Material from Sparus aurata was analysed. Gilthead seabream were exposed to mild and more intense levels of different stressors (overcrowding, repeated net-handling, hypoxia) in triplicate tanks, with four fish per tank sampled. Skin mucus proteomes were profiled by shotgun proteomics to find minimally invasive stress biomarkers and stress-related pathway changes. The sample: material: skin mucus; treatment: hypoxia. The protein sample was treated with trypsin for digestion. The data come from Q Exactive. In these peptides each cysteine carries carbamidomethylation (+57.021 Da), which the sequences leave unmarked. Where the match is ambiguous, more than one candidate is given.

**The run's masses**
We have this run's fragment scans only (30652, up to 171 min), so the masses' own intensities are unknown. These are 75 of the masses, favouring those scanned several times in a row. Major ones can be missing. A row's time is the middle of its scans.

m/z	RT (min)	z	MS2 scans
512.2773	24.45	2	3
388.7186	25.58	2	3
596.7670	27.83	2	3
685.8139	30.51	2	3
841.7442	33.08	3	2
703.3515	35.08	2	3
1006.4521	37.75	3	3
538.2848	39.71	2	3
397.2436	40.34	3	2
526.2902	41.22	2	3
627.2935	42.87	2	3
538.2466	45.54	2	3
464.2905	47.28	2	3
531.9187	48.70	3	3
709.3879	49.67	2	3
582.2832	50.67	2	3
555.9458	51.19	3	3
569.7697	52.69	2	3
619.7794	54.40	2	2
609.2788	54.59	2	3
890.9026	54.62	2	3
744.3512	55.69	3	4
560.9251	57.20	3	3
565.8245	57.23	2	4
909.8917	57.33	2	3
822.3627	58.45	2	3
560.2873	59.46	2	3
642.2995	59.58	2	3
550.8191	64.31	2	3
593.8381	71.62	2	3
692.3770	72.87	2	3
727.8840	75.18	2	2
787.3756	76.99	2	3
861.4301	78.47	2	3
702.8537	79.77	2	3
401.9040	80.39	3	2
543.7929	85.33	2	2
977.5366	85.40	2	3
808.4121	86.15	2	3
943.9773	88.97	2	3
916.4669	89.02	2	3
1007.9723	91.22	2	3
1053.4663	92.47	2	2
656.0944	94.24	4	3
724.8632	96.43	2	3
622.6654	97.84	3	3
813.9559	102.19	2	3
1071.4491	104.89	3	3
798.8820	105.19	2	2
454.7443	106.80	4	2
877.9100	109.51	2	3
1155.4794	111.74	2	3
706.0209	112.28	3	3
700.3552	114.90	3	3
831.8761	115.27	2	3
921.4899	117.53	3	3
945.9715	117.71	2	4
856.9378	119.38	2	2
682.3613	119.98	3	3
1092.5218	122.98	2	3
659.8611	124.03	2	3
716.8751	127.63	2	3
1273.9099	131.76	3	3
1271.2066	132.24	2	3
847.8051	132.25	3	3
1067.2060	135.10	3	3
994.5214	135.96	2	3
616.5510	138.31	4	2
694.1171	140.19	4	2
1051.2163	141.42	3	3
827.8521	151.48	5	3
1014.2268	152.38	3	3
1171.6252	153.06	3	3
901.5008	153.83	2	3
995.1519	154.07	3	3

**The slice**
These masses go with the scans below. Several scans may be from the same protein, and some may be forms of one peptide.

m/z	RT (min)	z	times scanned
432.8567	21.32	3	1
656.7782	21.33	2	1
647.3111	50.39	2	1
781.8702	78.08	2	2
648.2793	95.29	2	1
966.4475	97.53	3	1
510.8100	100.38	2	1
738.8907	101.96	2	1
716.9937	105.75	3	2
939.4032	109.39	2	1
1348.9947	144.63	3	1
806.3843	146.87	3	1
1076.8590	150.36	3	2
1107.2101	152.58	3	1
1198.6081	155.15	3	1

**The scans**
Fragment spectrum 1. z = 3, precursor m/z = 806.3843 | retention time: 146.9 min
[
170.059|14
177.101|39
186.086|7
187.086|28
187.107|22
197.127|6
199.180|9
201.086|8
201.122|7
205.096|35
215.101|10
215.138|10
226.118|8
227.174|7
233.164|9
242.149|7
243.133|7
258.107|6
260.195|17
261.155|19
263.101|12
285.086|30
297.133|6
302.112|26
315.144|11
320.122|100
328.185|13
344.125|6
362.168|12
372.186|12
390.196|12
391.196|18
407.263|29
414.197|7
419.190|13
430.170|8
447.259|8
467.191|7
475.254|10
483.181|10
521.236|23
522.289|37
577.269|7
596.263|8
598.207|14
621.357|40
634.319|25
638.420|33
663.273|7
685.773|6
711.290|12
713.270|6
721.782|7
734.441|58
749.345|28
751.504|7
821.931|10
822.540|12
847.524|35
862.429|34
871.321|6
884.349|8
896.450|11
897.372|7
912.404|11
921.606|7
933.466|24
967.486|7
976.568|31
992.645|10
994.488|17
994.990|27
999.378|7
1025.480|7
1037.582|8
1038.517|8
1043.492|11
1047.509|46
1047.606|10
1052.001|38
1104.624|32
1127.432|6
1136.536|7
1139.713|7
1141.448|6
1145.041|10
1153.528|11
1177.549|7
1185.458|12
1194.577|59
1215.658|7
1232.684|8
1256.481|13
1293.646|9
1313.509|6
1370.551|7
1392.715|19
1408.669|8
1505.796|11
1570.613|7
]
Peptide: GAWDSEEHLCQGAEILVDFIK (very high, 99%)
Protein: Lysozyme g (lys, B2RFG5)
Fragment ions:
ion	m/z
int GAE	258.107
y2	260.195
b3-18	297.133
b3	315.144
int LVD	328.185
int VDF	362.168
y3	407.263
b4	430.170
int LVDF	475.254
int SEEH	483.181
y4	522.289
y5	621.357
b12(2+)	685.773
y6	734.441
y14(2+)	821.931
y7	847.524
y8	976.568
y17(2+)	994.488
y17(2+) isotope	994.990
y18-17(2+)	1043.492
y9	1047.606
y18(2+)	1052.001
y10	1104.624
y19-17(2+)	1136.536
y19(2+)	1145.041
b10	1185.458
y11-17	1215.658
y11	1232.684
b11	1313.509
y12	1392.715
y13	1505.796
b14	1570.613

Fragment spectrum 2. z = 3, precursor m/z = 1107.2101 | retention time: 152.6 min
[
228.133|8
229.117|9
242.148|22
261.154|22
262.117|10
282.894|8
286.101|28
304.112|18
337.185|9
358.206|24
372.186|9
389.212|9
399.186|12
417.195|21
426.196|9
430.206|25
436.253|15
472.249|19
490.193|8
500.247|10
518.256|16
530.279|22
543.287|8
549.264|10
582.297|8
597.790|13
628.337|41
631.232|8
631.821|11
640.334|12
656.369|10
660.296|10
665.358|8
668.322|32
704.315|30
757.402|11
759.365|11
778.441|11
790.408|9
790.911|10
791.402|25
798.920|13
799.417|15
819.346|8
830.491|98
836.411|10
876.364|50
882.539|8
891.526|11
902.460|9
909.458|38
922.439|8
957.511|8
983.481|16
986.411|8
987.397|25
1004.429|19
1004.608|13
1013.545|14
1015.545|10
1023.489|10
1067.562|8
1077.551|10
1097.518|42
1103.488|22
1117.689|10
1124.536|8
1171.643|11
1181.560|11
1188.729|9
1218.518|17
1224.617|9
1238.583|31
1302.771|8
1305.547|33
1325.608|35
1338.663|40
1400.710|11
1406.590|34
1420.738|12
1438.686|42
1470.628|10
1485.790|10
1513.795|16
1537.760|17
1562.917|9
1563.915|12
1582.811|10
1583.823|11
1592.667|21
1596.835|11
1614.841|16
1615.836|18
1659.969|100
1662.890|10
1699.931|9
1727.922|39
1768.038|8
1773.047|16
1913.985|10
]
Peptide: DSTLIMQLLRDNLTLWTSDVQGDGEEQNK (very high, 99%)
Protein: 14-3-3 protein epsilon (LOC115593449, A0A671W001)
Fragment ions:
ion	m/z
y2	261.154
b3-18	286.101
b3	304.112
y3-17	372.186
y3	389.212
b4-18	399.186
b4	417.195
int WTSD	490.193
y4-18	500.247
y4	518.256
b5	530.279
y6	704.315
b13(2+)	757.402
b14-18(2+)	798.920
b14-17(2+)	799.417
y7	819.346
y8	876.364
b8	902.460
b16(2+)	957.511
y9-18	986.411
y9-17	987.397
y9	1004.429
b9	1015.545
y10	1103.488
b10	1171.643
y11	1218.518
y12	1305.547
b12	1400.710
y13	1406.590
b13	1513.795
y14	1592.667
b14-18	1596.835
b14	1614.841
b14 isotope	1615.836
a15	1699.931
b15	1727.922
Apparently also in the isolation window: LQPPSGSELPAFNPILPPAAVTQILLLANPNK, charge 3, m/z 1107.63; its peaks: b2 242.148, y3 358.206, b4 436.253, y4 472.249, y5 543.287, y6 656.369, y8 882.539, b9 909.458, b11 1077.551, b12 1224.617, b13 1338.663, y15 1562.917, y16 1659.969, y17 1773.047

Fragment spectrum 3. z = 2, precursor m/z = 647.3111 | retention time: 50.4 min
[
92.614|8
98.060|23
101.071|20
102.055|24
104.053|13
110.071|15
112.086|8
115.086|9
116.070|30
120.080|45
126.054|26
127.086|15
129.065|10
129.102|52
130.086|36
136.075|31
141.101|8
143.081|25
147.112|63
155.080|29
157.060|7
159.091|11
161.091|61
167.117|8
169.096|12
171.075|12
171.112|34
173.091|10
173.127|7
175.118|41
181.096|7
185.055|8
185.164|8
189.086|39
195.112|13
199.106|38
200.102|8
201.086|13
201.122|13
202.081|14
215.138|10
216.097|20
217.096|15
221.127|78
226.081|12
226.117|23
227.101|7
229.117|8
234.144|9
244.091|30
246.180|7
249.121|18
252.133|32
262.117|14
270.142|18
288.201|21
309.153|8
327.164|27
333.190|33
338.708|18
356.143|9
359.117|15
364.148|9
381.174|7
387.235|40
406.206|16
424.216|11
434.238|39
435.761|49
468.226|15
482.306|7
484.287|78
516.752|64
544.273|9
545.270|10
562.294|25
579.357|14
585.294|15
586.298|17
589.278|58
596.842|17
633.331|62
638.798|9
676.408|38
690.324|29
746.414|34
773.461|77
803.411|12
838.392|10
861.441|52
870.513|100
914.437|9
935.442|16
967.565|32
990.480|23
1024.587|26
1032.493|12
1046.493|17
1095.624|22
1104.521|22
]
Peptide: TSNEDLAQTWK with an M+1 precursor (high, 90%)
Fragment ions:
ion	m/z
imm(Q)	101.071
imm(E)	102.055
y1-18	129.102
y1-17	130.086
y1	147.112
imm(W)	159.091
a2	161.091
b2-18	171.075
b2	189.086
y2	333.190
int NED	359.117
y3	434.238
y4-17	545.270
y4	562.294
y5	633.331
y6	746.414
y7	861.441
y8	990.480
y9	1104.521

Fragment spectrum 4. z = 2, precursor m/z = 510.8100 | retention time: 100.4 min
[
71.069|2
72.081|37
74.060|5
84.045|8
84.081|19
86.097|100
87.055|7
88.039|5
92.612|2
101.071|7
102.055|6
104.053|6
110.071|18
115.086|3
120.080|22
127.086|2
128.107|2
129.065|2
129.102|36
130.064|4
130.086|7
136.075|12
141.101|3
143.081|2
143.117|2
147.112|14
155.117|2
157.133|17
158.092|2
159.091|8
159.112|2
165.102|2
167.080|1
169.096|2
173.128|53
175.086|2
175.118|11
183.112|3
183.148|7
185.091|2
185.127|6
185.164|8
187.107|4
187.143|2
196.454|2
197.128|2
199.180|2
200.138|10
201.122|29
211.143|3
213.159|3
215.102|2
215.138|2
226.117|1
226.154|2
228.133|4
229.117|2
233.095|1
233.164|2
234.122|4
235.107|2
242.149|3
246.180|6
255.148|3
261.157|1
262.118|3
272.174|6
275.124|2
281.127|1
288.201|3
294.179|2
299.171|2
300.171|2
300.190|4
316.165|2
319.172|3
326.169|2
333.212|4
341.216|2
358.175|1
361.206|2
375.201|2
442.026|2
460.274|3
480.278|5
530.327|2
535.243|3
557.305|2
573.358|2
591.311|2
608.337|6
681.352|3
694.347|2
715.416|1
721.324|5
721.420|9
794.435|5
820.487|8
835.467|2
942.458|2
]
Peptide: SLVIQFSVK (very high, 99%)
Protein: Calreticulin (calr3b, A0A671YW03)
Fragment ions:
ion	m/z
imm(V)	72.081
imm(Q-17)	84.045
imm(K-17)	84.081
imm(L/I)	86.097
imm(Q)	101.071
imm(F)	120.080
y1-18	129.102
y1-17	130.086
y1	147.112
int SV-28	159.112
int SV-18	169.096
a2	173.128
b2-18	183.112
int LV-28	185.164
int SV	187.107
b2	201.122
int LV	213.159
int FS	235.107
int IQ	242.149
y2	246.180
b3	300.190
y3	333.212
int VIQ	341.216
y4	480.278
y5-17	591.311
y5	608.337
y6	721.420
y7	820.487

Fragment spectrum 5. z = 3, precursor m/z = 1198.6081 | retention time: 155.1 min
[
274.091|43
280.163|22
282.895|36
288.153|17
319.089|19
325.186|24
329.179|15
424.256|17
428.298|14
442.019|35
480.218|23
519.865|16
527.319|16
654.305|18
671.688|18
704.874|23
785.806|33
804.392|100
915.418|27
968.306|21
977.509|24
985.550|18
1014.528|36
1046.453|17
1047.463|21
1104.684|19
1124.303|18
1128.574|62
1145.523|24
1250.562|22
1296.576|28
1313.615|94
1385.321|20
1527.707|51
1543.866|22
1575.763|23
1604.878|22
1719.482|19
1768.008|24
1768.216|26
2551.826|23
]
Peptide: HLNDPNLPINPLSMLLNGIVDPAVMGGFTNYEK (high, 90%)
Protein: Dedicator of cytokinesis 1 (DOCK1, A0A671YNW3)
Fragment ions:
ion	m/z
int PNL	325.186
b4	480.218
y5	654.305
b7	804.392
y8	915.418
b18(2+)	977.509
b9	1014.528
y9	1046.453
y9 isotope	1047.463
b10	1128.574
y10	1145.523
y12-17	1296.576
y12	1313.615
y14	1527.707

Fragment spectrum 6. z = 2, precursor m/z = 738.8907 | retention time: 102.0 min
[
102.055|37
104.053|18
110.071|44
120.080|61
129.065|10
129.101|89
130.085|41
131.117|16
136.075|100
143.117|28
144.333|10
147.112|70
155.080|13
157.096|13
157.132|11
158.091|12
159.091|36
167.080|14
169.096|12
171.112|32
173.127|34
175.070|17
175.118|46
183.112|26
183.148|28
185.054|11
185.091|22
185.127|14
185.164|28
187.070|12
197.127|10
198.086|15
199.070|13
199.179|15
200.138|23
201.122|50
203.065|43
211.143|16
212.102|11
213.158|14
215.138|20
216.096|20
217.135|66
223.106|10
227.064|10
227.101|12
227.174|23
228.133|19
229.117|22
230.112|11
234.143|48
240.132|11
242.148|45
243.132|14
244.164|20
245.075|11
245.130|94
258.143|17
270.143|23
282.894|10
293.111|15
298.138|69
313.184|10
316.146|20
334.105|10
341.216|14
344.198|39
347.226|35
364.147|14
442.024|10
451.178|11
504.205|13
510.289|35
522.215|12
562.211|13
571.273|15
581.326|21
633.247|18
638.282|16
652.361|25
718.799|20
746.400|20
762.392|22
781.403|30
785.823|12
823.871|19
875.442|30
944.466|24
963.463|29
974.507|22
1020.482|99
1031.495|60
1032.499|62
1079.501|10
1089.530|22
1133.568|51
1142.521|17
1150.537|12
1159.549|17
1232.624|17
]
Peptide: MLVLGGGSGGIAMSAR (high, 90%)
Protein: Sulfide:quinone oxidoreductase, mitochondrial (SQOR, A0A671WFM4)
Fragment ions:
ion	m/z
imm(M)	104.053
y1-17	158.091
y1	175.118
a2	217.135
b2	245.130
b3	344.198
y8	762.392
y11	963.463
y12	1020.482
y13	1133.568
y14	1232.624
Apparently also in the isolation window: DSLQSYEAAYLSK, charge 2, m/z 737.86; its peaks: y1 147.112, b2 203.065, y2 234.143, b3 316.146, y3 347.226, y4 510.289, y5 581.326, y6 652.361, y7 781.403, y8 944.466, y9 1031.495, y10 1159.549

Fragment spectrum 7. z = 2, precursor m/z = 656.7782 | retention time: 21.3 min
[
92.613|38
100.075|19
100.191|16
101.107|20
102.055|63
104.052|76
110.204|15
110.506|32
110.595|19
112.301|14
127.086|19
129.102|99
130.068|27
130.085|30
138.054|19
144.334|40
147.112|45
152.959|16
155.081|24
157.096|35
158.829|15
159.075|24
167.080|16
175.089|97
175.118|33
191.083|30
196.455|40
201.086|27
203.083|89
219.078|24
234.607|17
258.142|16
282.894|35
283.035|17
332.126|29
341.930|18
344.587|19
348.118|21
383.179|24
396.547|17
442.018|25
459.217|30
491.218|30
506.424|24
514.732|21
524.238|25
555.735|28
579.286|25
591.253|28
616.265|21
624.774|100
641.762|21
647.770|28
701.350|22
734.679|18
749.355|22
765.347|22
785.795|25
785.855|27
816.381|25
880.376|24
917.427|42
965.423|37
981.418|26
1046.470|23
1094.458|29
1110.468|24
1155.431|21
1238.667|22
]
Peptide: MAETDADRM[Oxidation]EK (very high, 99%)
Protein: Lysozyme g (lys, B2RFG5)
Fragment ions:
ion	m/z
imm(K)	101.107
imm(E)	102.055
imm(M)	104.052
y1-18	129.102
y1-17	130.085
y1	147.112
a2	175.089
b2	203.083
y2-18	258.142
b3	332.126
y6(2+)	383.179
y8-64(2+)	459.217
y8(2+)	491.218
y9(2+)	555.735
y4	579.286
y10(2+)	591.253
p-64(2+)	624.774
p-18(2+)	647.770
y6-64	701.350
y6	765.347
y7-64	816.381
y7	880.376
y8-64	917.427
y8	981.418
y9-64	1046.470
y9	1110.468

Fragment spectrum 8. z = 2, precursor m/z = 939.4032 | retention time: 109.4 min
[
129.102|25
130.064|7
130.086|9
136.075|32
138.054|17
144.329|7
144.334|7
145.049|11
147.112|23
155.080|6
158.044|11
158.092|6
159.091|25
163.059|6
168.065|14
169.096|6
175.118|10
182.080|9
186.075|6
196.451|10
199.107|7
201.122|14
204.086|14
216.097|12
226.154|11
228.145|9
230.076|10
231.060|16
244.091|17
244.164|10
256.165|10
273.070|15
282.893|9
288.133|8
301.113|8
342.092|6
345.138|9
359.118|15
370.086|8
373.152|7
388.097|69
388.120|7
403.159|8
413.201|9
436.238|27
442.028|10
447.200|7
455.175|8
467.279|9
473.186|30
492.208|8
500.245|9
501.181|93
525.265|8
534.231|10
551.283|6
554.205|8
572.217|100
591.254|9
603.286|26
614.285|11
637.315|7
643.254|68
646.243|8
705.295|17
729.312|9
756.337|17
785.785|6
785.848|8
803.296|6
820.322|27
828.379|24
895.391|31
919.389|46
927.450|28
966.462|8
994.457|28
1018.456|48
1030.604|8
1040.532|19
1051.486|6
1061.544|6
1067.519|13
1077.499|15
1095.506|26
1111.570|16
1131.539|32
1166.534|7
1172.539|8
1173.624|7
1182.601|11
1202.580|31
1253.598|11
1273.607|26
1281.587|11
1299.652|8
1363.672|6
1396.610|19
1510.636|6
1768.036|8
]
Peptide: ARYPDYEVTWDNEGY (high, 90%)
Protein: 14 kDa phosphohistidine phosphatase (PHPT1, A0A671YVG0)
Fragment ions:
ion	m/z
imm(Y)	136.075
imm(W)	159.091
y1	182.080
b2	228.145
b5	603.286
b7	895.391
a8	966.462
b8	994.457
b9-18	1077.499
b9	1095.506
a10	1253.598
b10	1281.587
b11	1396.610

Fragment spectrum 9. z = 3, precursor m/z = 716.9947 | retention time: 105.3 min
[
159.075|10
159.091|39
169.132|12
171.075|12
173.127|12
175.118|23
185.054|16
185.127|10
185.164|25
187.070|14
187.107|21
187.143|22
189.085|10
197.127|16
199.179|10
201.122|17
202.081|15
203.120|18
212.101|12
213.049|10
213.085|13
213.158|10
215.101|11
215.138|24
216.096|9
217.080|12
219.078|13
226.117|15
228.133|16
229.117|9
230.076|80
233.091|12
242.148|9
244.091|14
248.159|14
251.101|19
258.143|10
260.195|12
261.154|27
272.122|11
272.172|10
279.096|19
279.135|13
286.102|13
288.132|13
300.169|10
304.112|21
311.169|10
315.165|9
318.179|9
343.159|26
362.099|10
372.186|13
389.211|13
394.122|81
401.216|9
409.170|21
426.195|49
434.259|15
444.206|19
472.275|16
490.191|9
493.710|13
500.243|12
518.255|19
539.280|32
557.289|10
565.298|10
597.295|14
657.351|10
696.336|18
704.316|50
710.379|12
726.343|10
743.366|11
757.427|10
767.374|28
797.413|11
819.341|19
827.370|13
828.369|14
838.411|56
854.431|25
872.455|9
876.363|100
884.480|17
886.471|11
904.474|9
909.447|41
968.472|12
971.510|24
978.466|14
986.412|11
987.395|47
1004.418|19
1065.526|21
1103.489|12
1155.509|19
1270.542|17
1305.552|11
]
Compared with scan 2, this peptide measures about 1170.65 Da lighter. Shared peaks include that scan's y3, y4, y6, y7, y8, y9, y10 and y12. Shifted by that mass: that scan's b13 to 343.159 (b3 here), b14 to 444.206 (b4 here), b15 to 557.289 (b5 here).
Peptide: DNLTLWTSDVQGDGEEQNK (very high, 99%)
Protein: 14-3-3 protein epsilon (LOC115593449, A0A671W001)
Fragment ions:
ion	m/z
imm(W)	159.091
a2	202.081
b2-17	213.049
b2	230.076
y2	261.154
int TSD-18	286.102
int TSD	304.112
a3	315.165
b3	343.159
y3-17	372.186
y3	389.211
int TLW	401.216
b4-18	426.195
b4	444.206
int WTSD	490.191
y9-18(2+)	493.710
y4-18	500.243
y4	518.255
b5-18	539.280
b5	557.289
y6	704.316
b6-17	726.343
b6	743.366
y7	819.341
y8	876.363
y9-18	986.412
y9-17	987.395
y9	1004.418
y10	1103.489
y12	1305.552

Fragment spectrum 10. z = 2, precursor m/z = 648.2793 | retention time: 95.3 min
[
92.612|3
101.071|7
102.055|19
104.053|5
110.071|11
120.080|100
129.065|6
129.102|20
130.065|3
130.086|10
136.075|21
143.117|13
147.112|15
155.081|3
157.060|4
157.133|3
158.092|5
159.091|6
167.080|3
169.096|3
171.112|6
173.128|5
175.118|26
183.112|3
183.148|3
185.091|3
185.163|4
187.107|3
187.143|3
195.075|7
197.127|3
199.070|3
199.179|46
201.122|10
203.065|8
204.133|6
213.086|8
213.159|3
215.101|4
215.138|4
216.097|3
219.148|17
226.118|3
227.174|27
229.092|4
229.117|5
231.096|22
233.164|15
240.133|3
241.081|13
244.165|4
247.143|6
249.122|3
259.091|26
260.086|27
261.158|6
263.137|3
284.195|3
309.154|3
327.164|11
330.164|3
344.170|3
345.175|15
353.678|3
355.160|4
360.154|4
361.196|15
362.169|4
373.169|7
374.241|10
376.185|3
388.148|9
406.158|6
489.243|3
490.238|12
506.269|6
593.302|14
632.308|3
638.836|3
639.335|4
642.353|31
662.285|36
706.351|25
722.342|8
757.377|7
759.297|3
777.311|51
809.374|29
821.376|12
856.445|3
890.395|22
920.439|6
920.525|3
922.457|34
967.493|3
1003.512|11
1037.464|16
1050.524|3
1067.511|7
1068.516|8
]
Peptide: EEFLDGDEWR (very high, 99%)
Protein: Calreticulin (calr3b, A0A671YW03)
Fragment ions:
ion	m/z
a1	102.055
imm(F)	120.080
y1-17	158.092
imm(W)	159.091
y1	175.118
a2	231.096
b2-18	241.081
b2	259.091
y2-17	344.170
y2	361.196
int FLD	376.185
b3-18	388.148
b3	406.158
y3	490.238
y5	662.285
y6-18	759.297
y6	777.311
y7	890.395
y8	1037.464

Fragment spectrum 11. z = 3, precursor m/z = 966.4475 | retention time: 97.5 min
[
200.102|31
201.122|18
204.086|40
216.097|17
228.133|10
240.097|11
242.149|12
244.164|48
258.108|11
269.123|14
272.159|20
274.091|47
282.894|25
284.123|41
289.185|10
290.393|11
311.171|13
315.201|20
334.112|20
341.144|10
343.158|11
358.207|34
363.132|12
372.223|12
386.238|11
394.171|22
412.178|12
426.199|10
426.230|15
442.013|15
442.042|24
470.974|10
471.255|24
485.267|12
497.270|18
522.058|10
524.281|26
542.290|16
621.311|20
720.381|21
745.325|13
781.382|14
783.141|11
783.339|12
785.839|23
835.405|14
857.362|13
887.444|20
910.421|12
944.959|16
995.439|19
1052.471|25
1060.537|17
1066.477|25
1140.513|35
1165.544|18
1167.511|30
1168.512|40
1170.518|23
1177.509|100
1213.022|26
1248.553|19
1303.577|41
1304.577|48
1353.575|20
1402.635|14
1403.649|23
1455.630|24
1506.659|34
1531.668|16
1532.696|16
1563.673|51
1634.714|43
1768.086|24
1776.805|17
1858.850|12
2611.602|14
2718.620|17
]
Peptide: no confident match
A peptide near this m/z would explain some peaks: TGLQAAPADLCYAGPEDVACDVCTGRK, charge 3, m/z 965.77; its peaks: b3 272.159, b5 471.255, b6 542.290, y5 621.311, y6 720.381, y7 835.405, y8 995.439, y9 1066.477, y10 1165.544, y13 1506.659

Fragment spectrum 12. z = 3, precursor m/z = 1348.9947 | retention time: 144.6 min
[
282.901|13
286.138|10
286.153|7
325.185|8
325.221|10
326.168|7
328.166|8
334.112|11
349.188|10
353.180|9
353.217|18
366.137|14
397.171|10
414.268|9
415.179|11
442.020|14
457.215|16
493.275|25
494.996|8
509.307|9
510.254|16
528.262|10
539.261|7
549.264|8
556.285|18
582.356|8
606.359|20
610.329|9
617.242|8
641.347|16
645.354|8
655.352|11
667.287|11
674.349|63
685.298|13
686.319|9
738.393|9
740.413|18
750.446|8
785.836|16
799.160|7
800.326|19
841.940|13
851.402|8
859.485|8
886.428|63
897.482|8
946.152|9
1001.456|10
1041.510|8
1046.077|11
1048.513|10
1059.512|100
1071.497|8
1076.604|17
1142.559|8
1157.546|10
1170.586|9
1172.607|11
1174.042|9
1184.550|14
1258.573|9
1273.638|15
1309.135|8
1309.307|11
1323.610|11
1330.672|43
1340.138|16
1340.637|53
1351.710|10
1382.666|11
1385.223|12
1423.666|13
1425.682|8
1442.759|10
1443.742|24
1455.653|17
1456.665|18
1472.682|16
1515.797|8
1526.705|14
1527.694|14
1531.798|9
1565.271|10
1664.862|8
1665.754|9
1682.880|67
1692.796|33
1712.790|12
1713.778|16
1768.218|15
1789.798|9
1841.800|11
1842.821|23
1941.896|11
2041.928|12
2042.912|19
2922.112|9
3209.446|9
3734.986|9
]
Peptide: ELDGLLVEQCTVDTDTTTGQSVPAAIGTIPEETVEDIK (high, 90%)
Protein: Actin-related protein 10 (ACTR10, A0A671YPC3)
Fragment ions:
ion	m/z
int LDG	286.138
int PAAI	353.217
b4-18	397.171
b4	415.179
b5-18	510.254
b5	528.262
b6	641.347
int PEETVE	685.298
b7	740.413
y16(2+)	841.940
y9-18	1041.510
y9	1059.512
b10	1157.546
y23-17(2+)	1170.586
y10	1172.607
b11	1258.573
y11	1273.638
y12	1330.672
b12-17	1340.637
y13	1443.742
b13-17	1455.653
b13-17 isotope	1456.665
b13	1472.682
y16-18	1664.862
y16	1682.880
b16	1789.798
Apparently also in the isolation window: VWGNVVTVEWADPIEDPDPEVMAK, charge 2, m/z 1348.65; its peaks: b2 286.153, y3 349.188, b4 457.215, b5 556.285, b6 655.352, y6 674.349, y8 886.428, y9 1001.456, y18 2041.928

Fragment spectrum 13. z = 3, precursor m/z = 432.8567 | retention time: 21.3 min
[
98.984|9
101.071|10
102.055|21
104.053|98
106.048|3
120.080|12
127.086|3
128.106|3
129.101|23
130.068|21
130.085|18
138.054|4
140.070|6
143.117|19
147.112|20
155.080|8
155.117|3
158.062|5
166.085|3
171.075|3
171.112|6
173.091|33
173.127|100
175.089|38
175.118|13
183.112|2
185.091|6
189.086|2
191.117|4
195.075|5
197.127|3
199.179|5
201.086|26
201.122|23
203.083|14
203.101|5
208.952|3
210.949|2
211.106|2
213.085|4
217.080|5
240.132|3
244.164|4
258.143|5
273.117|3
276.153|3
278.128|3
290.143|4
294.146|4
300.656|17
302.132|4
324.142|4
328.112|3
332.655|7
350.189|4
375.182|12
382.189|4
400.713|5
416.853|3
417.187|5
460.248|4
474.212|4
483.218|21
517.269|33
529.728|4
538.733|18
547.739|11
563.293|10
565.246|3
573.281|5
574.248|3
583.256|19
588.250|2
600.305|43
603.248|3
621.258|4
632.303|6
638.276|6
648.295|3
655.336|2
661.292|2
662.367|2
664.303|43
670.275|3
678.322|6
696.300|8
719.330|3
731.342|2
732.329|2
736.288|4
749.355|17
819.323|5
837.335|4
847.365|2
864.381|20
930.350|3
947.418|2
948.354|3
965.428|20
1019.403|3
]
Compared with scan 7, the neutral mass is about 15.99 Da lighter. The peaks in common include scan 7's b2 and y1. Shifted by that mass, divided by the ion's charge: that scan's y4 to 563.293, y6 to 749.355, y6(2+) to 375.182, y7 to 864.381, y8 to 965.428.
Peptide: MAETDADRMEK (very high, 99%)
Protein: Lysozyme g (lys, B2RFG5)
Fragment ions:
ion	m/z
imm(E)	102.055
imm(M)	104.053
y1-18	129.101
y2-17(2+)	130.068
y1-17	130.085
y1	147.112
a2	175.089
b2	203.083
y2-18	258.143
y2	276.153
int AET	302.132
y6(2+)	375.182
int RME	417.187
y8-18(2+)	474.212
y8(2+)	483.218
y9-18(2+)	538.733
y9(2+)	547.739
y4	563.293
y10-18(2+)	574.248
y10(2+)	583.256
y5-17	661.292
y5	678.322
y6-18	731.342
y6-17	732.329
y6	749.355
y7	864.381
y8-18	947.418
y8	965.428

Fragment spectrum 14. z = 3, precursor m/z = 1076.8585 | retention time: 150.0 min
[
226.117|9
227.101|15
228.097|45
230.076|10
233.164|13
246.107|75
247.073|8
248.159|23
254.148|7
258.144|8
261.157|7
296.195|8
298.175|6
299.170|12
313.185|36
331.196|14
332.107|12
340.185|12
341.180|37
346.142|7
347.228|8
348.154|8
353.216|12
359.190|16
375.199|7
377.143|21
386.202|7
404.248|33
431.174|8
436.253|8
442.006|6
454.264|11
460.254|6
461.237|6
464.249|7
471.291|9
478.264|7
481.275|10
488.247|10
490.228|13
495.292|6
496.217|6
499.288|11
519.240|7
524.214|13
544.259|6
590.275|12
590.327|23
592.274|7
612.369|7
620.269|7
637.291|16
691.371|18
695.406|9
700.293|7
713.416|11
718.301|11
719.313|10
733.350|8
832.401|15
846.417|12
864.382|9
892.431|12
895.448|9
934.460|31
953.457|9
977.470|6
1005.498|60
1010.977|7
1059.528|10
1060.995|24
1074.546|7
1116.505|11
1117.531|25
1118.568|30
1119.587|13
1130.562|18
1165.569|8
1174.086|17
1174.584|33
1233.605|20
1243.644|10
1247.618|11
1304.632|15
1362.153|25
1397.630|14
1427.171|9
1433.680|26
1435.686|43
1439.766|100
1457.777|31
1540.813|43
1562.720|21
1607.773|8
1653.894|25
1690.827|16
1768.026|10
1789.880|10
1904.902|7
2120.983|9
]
Peptide: SGTIFDNFLITDDVKEAEDIANETWGVTK (very high, 99%)
Protein: Calreticulin (calr3b, A0A671YW03)
Fragment ions:
ion	m/z
b3-18	228.097
int DN	230.076
int IF-28	233.164
b3	246.107
y2	248.159
int KE	258.144
int IF	261.157
int IAN	299.170
a4	331.196
int TDD	332.107
b4-18	341.180
y3	347.228
b4	359.190
int NFL	375.199
int FDN	377.143
y4	404.248
int TDDV	431.174
b5-18	488.247
int IFDN	490.228
int FDNF	524.214
y5	590.327
y6	691.371
b7-17	718.301
b8-18	864.382
y16(2+)	895.448
y8	934.460
b9-18	977.470
y9	1005.498
y19(2+)	1060.995
y20(2+)	1117.531
y10	1118.568
y21-17(2+)	1165.569
y21(2+)	1174.086
y21(2+) isotope	1174.584
y11	1233.605
y22(2+)	1247.618
y23(2+)	1304.632
y24(2+)	1362.153
y25-17(2+)	1427.171
y13	1433.680
y25(2+)	1435.686
y14	1562.720
y15	1690.827
y16	1789.880
y17	1904.902
y19	2120.983

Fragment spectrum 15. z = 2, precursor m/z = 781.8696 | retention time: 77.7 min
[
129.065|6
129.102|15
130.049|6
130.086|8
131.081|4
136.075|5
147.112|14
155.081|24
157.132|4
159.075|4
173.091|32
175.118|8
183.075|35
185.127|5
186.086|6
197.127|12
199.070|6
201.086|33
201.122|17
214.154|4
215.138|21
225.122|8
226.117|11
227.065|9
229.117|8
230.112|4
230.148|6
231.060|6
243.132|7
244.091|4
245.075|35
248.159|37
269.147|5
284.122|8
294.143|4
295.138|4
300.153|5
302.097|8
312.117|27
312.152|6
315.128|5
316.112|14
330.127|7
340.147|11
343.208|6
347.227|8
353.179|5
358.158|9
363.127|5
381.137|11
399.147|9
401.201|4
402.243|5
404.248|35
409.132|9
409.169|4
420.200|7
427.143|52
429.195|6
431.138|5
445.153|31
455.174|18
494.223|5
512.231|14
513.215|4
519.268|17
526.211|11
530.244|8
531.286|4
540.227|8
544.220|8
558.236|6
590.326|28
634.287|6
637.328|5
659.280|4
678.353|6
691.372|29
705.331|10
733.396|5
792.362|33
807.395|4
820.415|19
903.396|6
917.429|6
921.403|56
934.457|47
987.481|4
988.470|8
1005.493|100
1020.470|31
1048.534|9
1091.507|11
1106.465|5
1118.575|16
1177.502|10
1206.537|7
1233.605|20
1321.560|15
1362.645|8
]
Against scan 14, this peptide measures about 1665.83 Da lighter. Shared peaks include scan 14's y3, y4, y5, y6, y8, y9, y10 and y11.
Peptide: EAEDIANETWGVTK (very high, 99%)
Protein: Calreticulin (calr3b, A0A671YW03)
Fragment ions:
ion	m/z
y1-18	129.102
y1-17	130.086
y1	147.112
int IA-28	157.132
a2	173.091
b2-18	183.075
int IA	185.127
int AN	186.086
b2	201.086
int VT	201.122
int ED-18	227.065
int DI	229.117
y2-18	230.148
int NE	244.091
int ED	245.075
y2	248.159
int DIA	300.153
b3-18	312.117
int ANE	315.128
int AED	316.112
b3	330.127
int EDI-18	340.147
y3	347.227
int EDI	358.158
y4	404.248
b4-18	427.143
int AEDI	429.195
b4	445.153
a5	530.244
b5-18	540.227
b5	558.236
y5	590.326
y6	691.372
y7	820.415
y8-17	917.429
y8	934.457
y9-18	987.481
y9-17	988.470
y9	1005.493
y10	1118.575
y11	1233.605
y12	1362.645

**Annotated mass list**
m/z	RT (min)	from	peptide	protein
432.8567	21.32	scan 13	MAETDADRMEK	lys
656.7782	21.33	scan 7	MAETDADRM[Oxidation]EK	lys
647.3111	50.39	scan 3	TSNEDLAQTWK with an M+1 precursor	-
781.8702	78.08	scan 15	EAEDIANETWGVTK	calr3b
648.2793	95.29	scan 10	EEFLDGDEWR	calr3b
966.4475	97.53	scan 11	unlabelled	-
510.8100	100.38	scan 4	SLVIQFSVK	calr3b
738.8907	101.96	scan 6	MLVLGGGSGGIAMSAR	SQOR
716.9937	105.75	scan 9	DNLTLWTSDVQGDGEEQNK	14-3-3 protein epsilon (A0A671W001)
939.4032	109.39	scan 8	ARYPDYEVTWDNEGY	PHPT1
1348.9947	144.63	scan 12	ELDGLLVEQCTVDTDTTTGQSVPAAIGTIPEETVEDIK	ACTR10
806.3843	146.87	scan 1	GAWDSEEHLCQGAEILVDFIK	lys
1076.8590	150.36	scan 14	SGTIFDNFLITDDVKEAEDIANETWGVTK	calr3b
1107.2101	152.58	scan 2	DSTLIMQLLRDNLTLWTSDVQGDGEEQNK	14-3-3 protein epsilon (A0A671W001)
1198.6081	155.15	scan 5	HLNDPNLPINPLSMLLNGIVDPAVMGGFTNYEK	DOCK1

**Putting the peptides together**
- Scans 1, 7 and 13: 2 peptides of Lysozyme g (lys, B2RFG5). These scans cover residues 35-45 and 107-127 of its 188 residues.
- Scans 2 and 9: 2 peptides of 14-3-3 protein epsilon (LOC115593449, A0A671W001). These scans cover residues 217-245 of its 256 residues.
- Scans 4, 10, 14 and 15: 4 peptides of Calreticulin (calr3b, A0A671YW03). These scans cover residues 24-33, 89-97 and 322-350 of its 446 residues.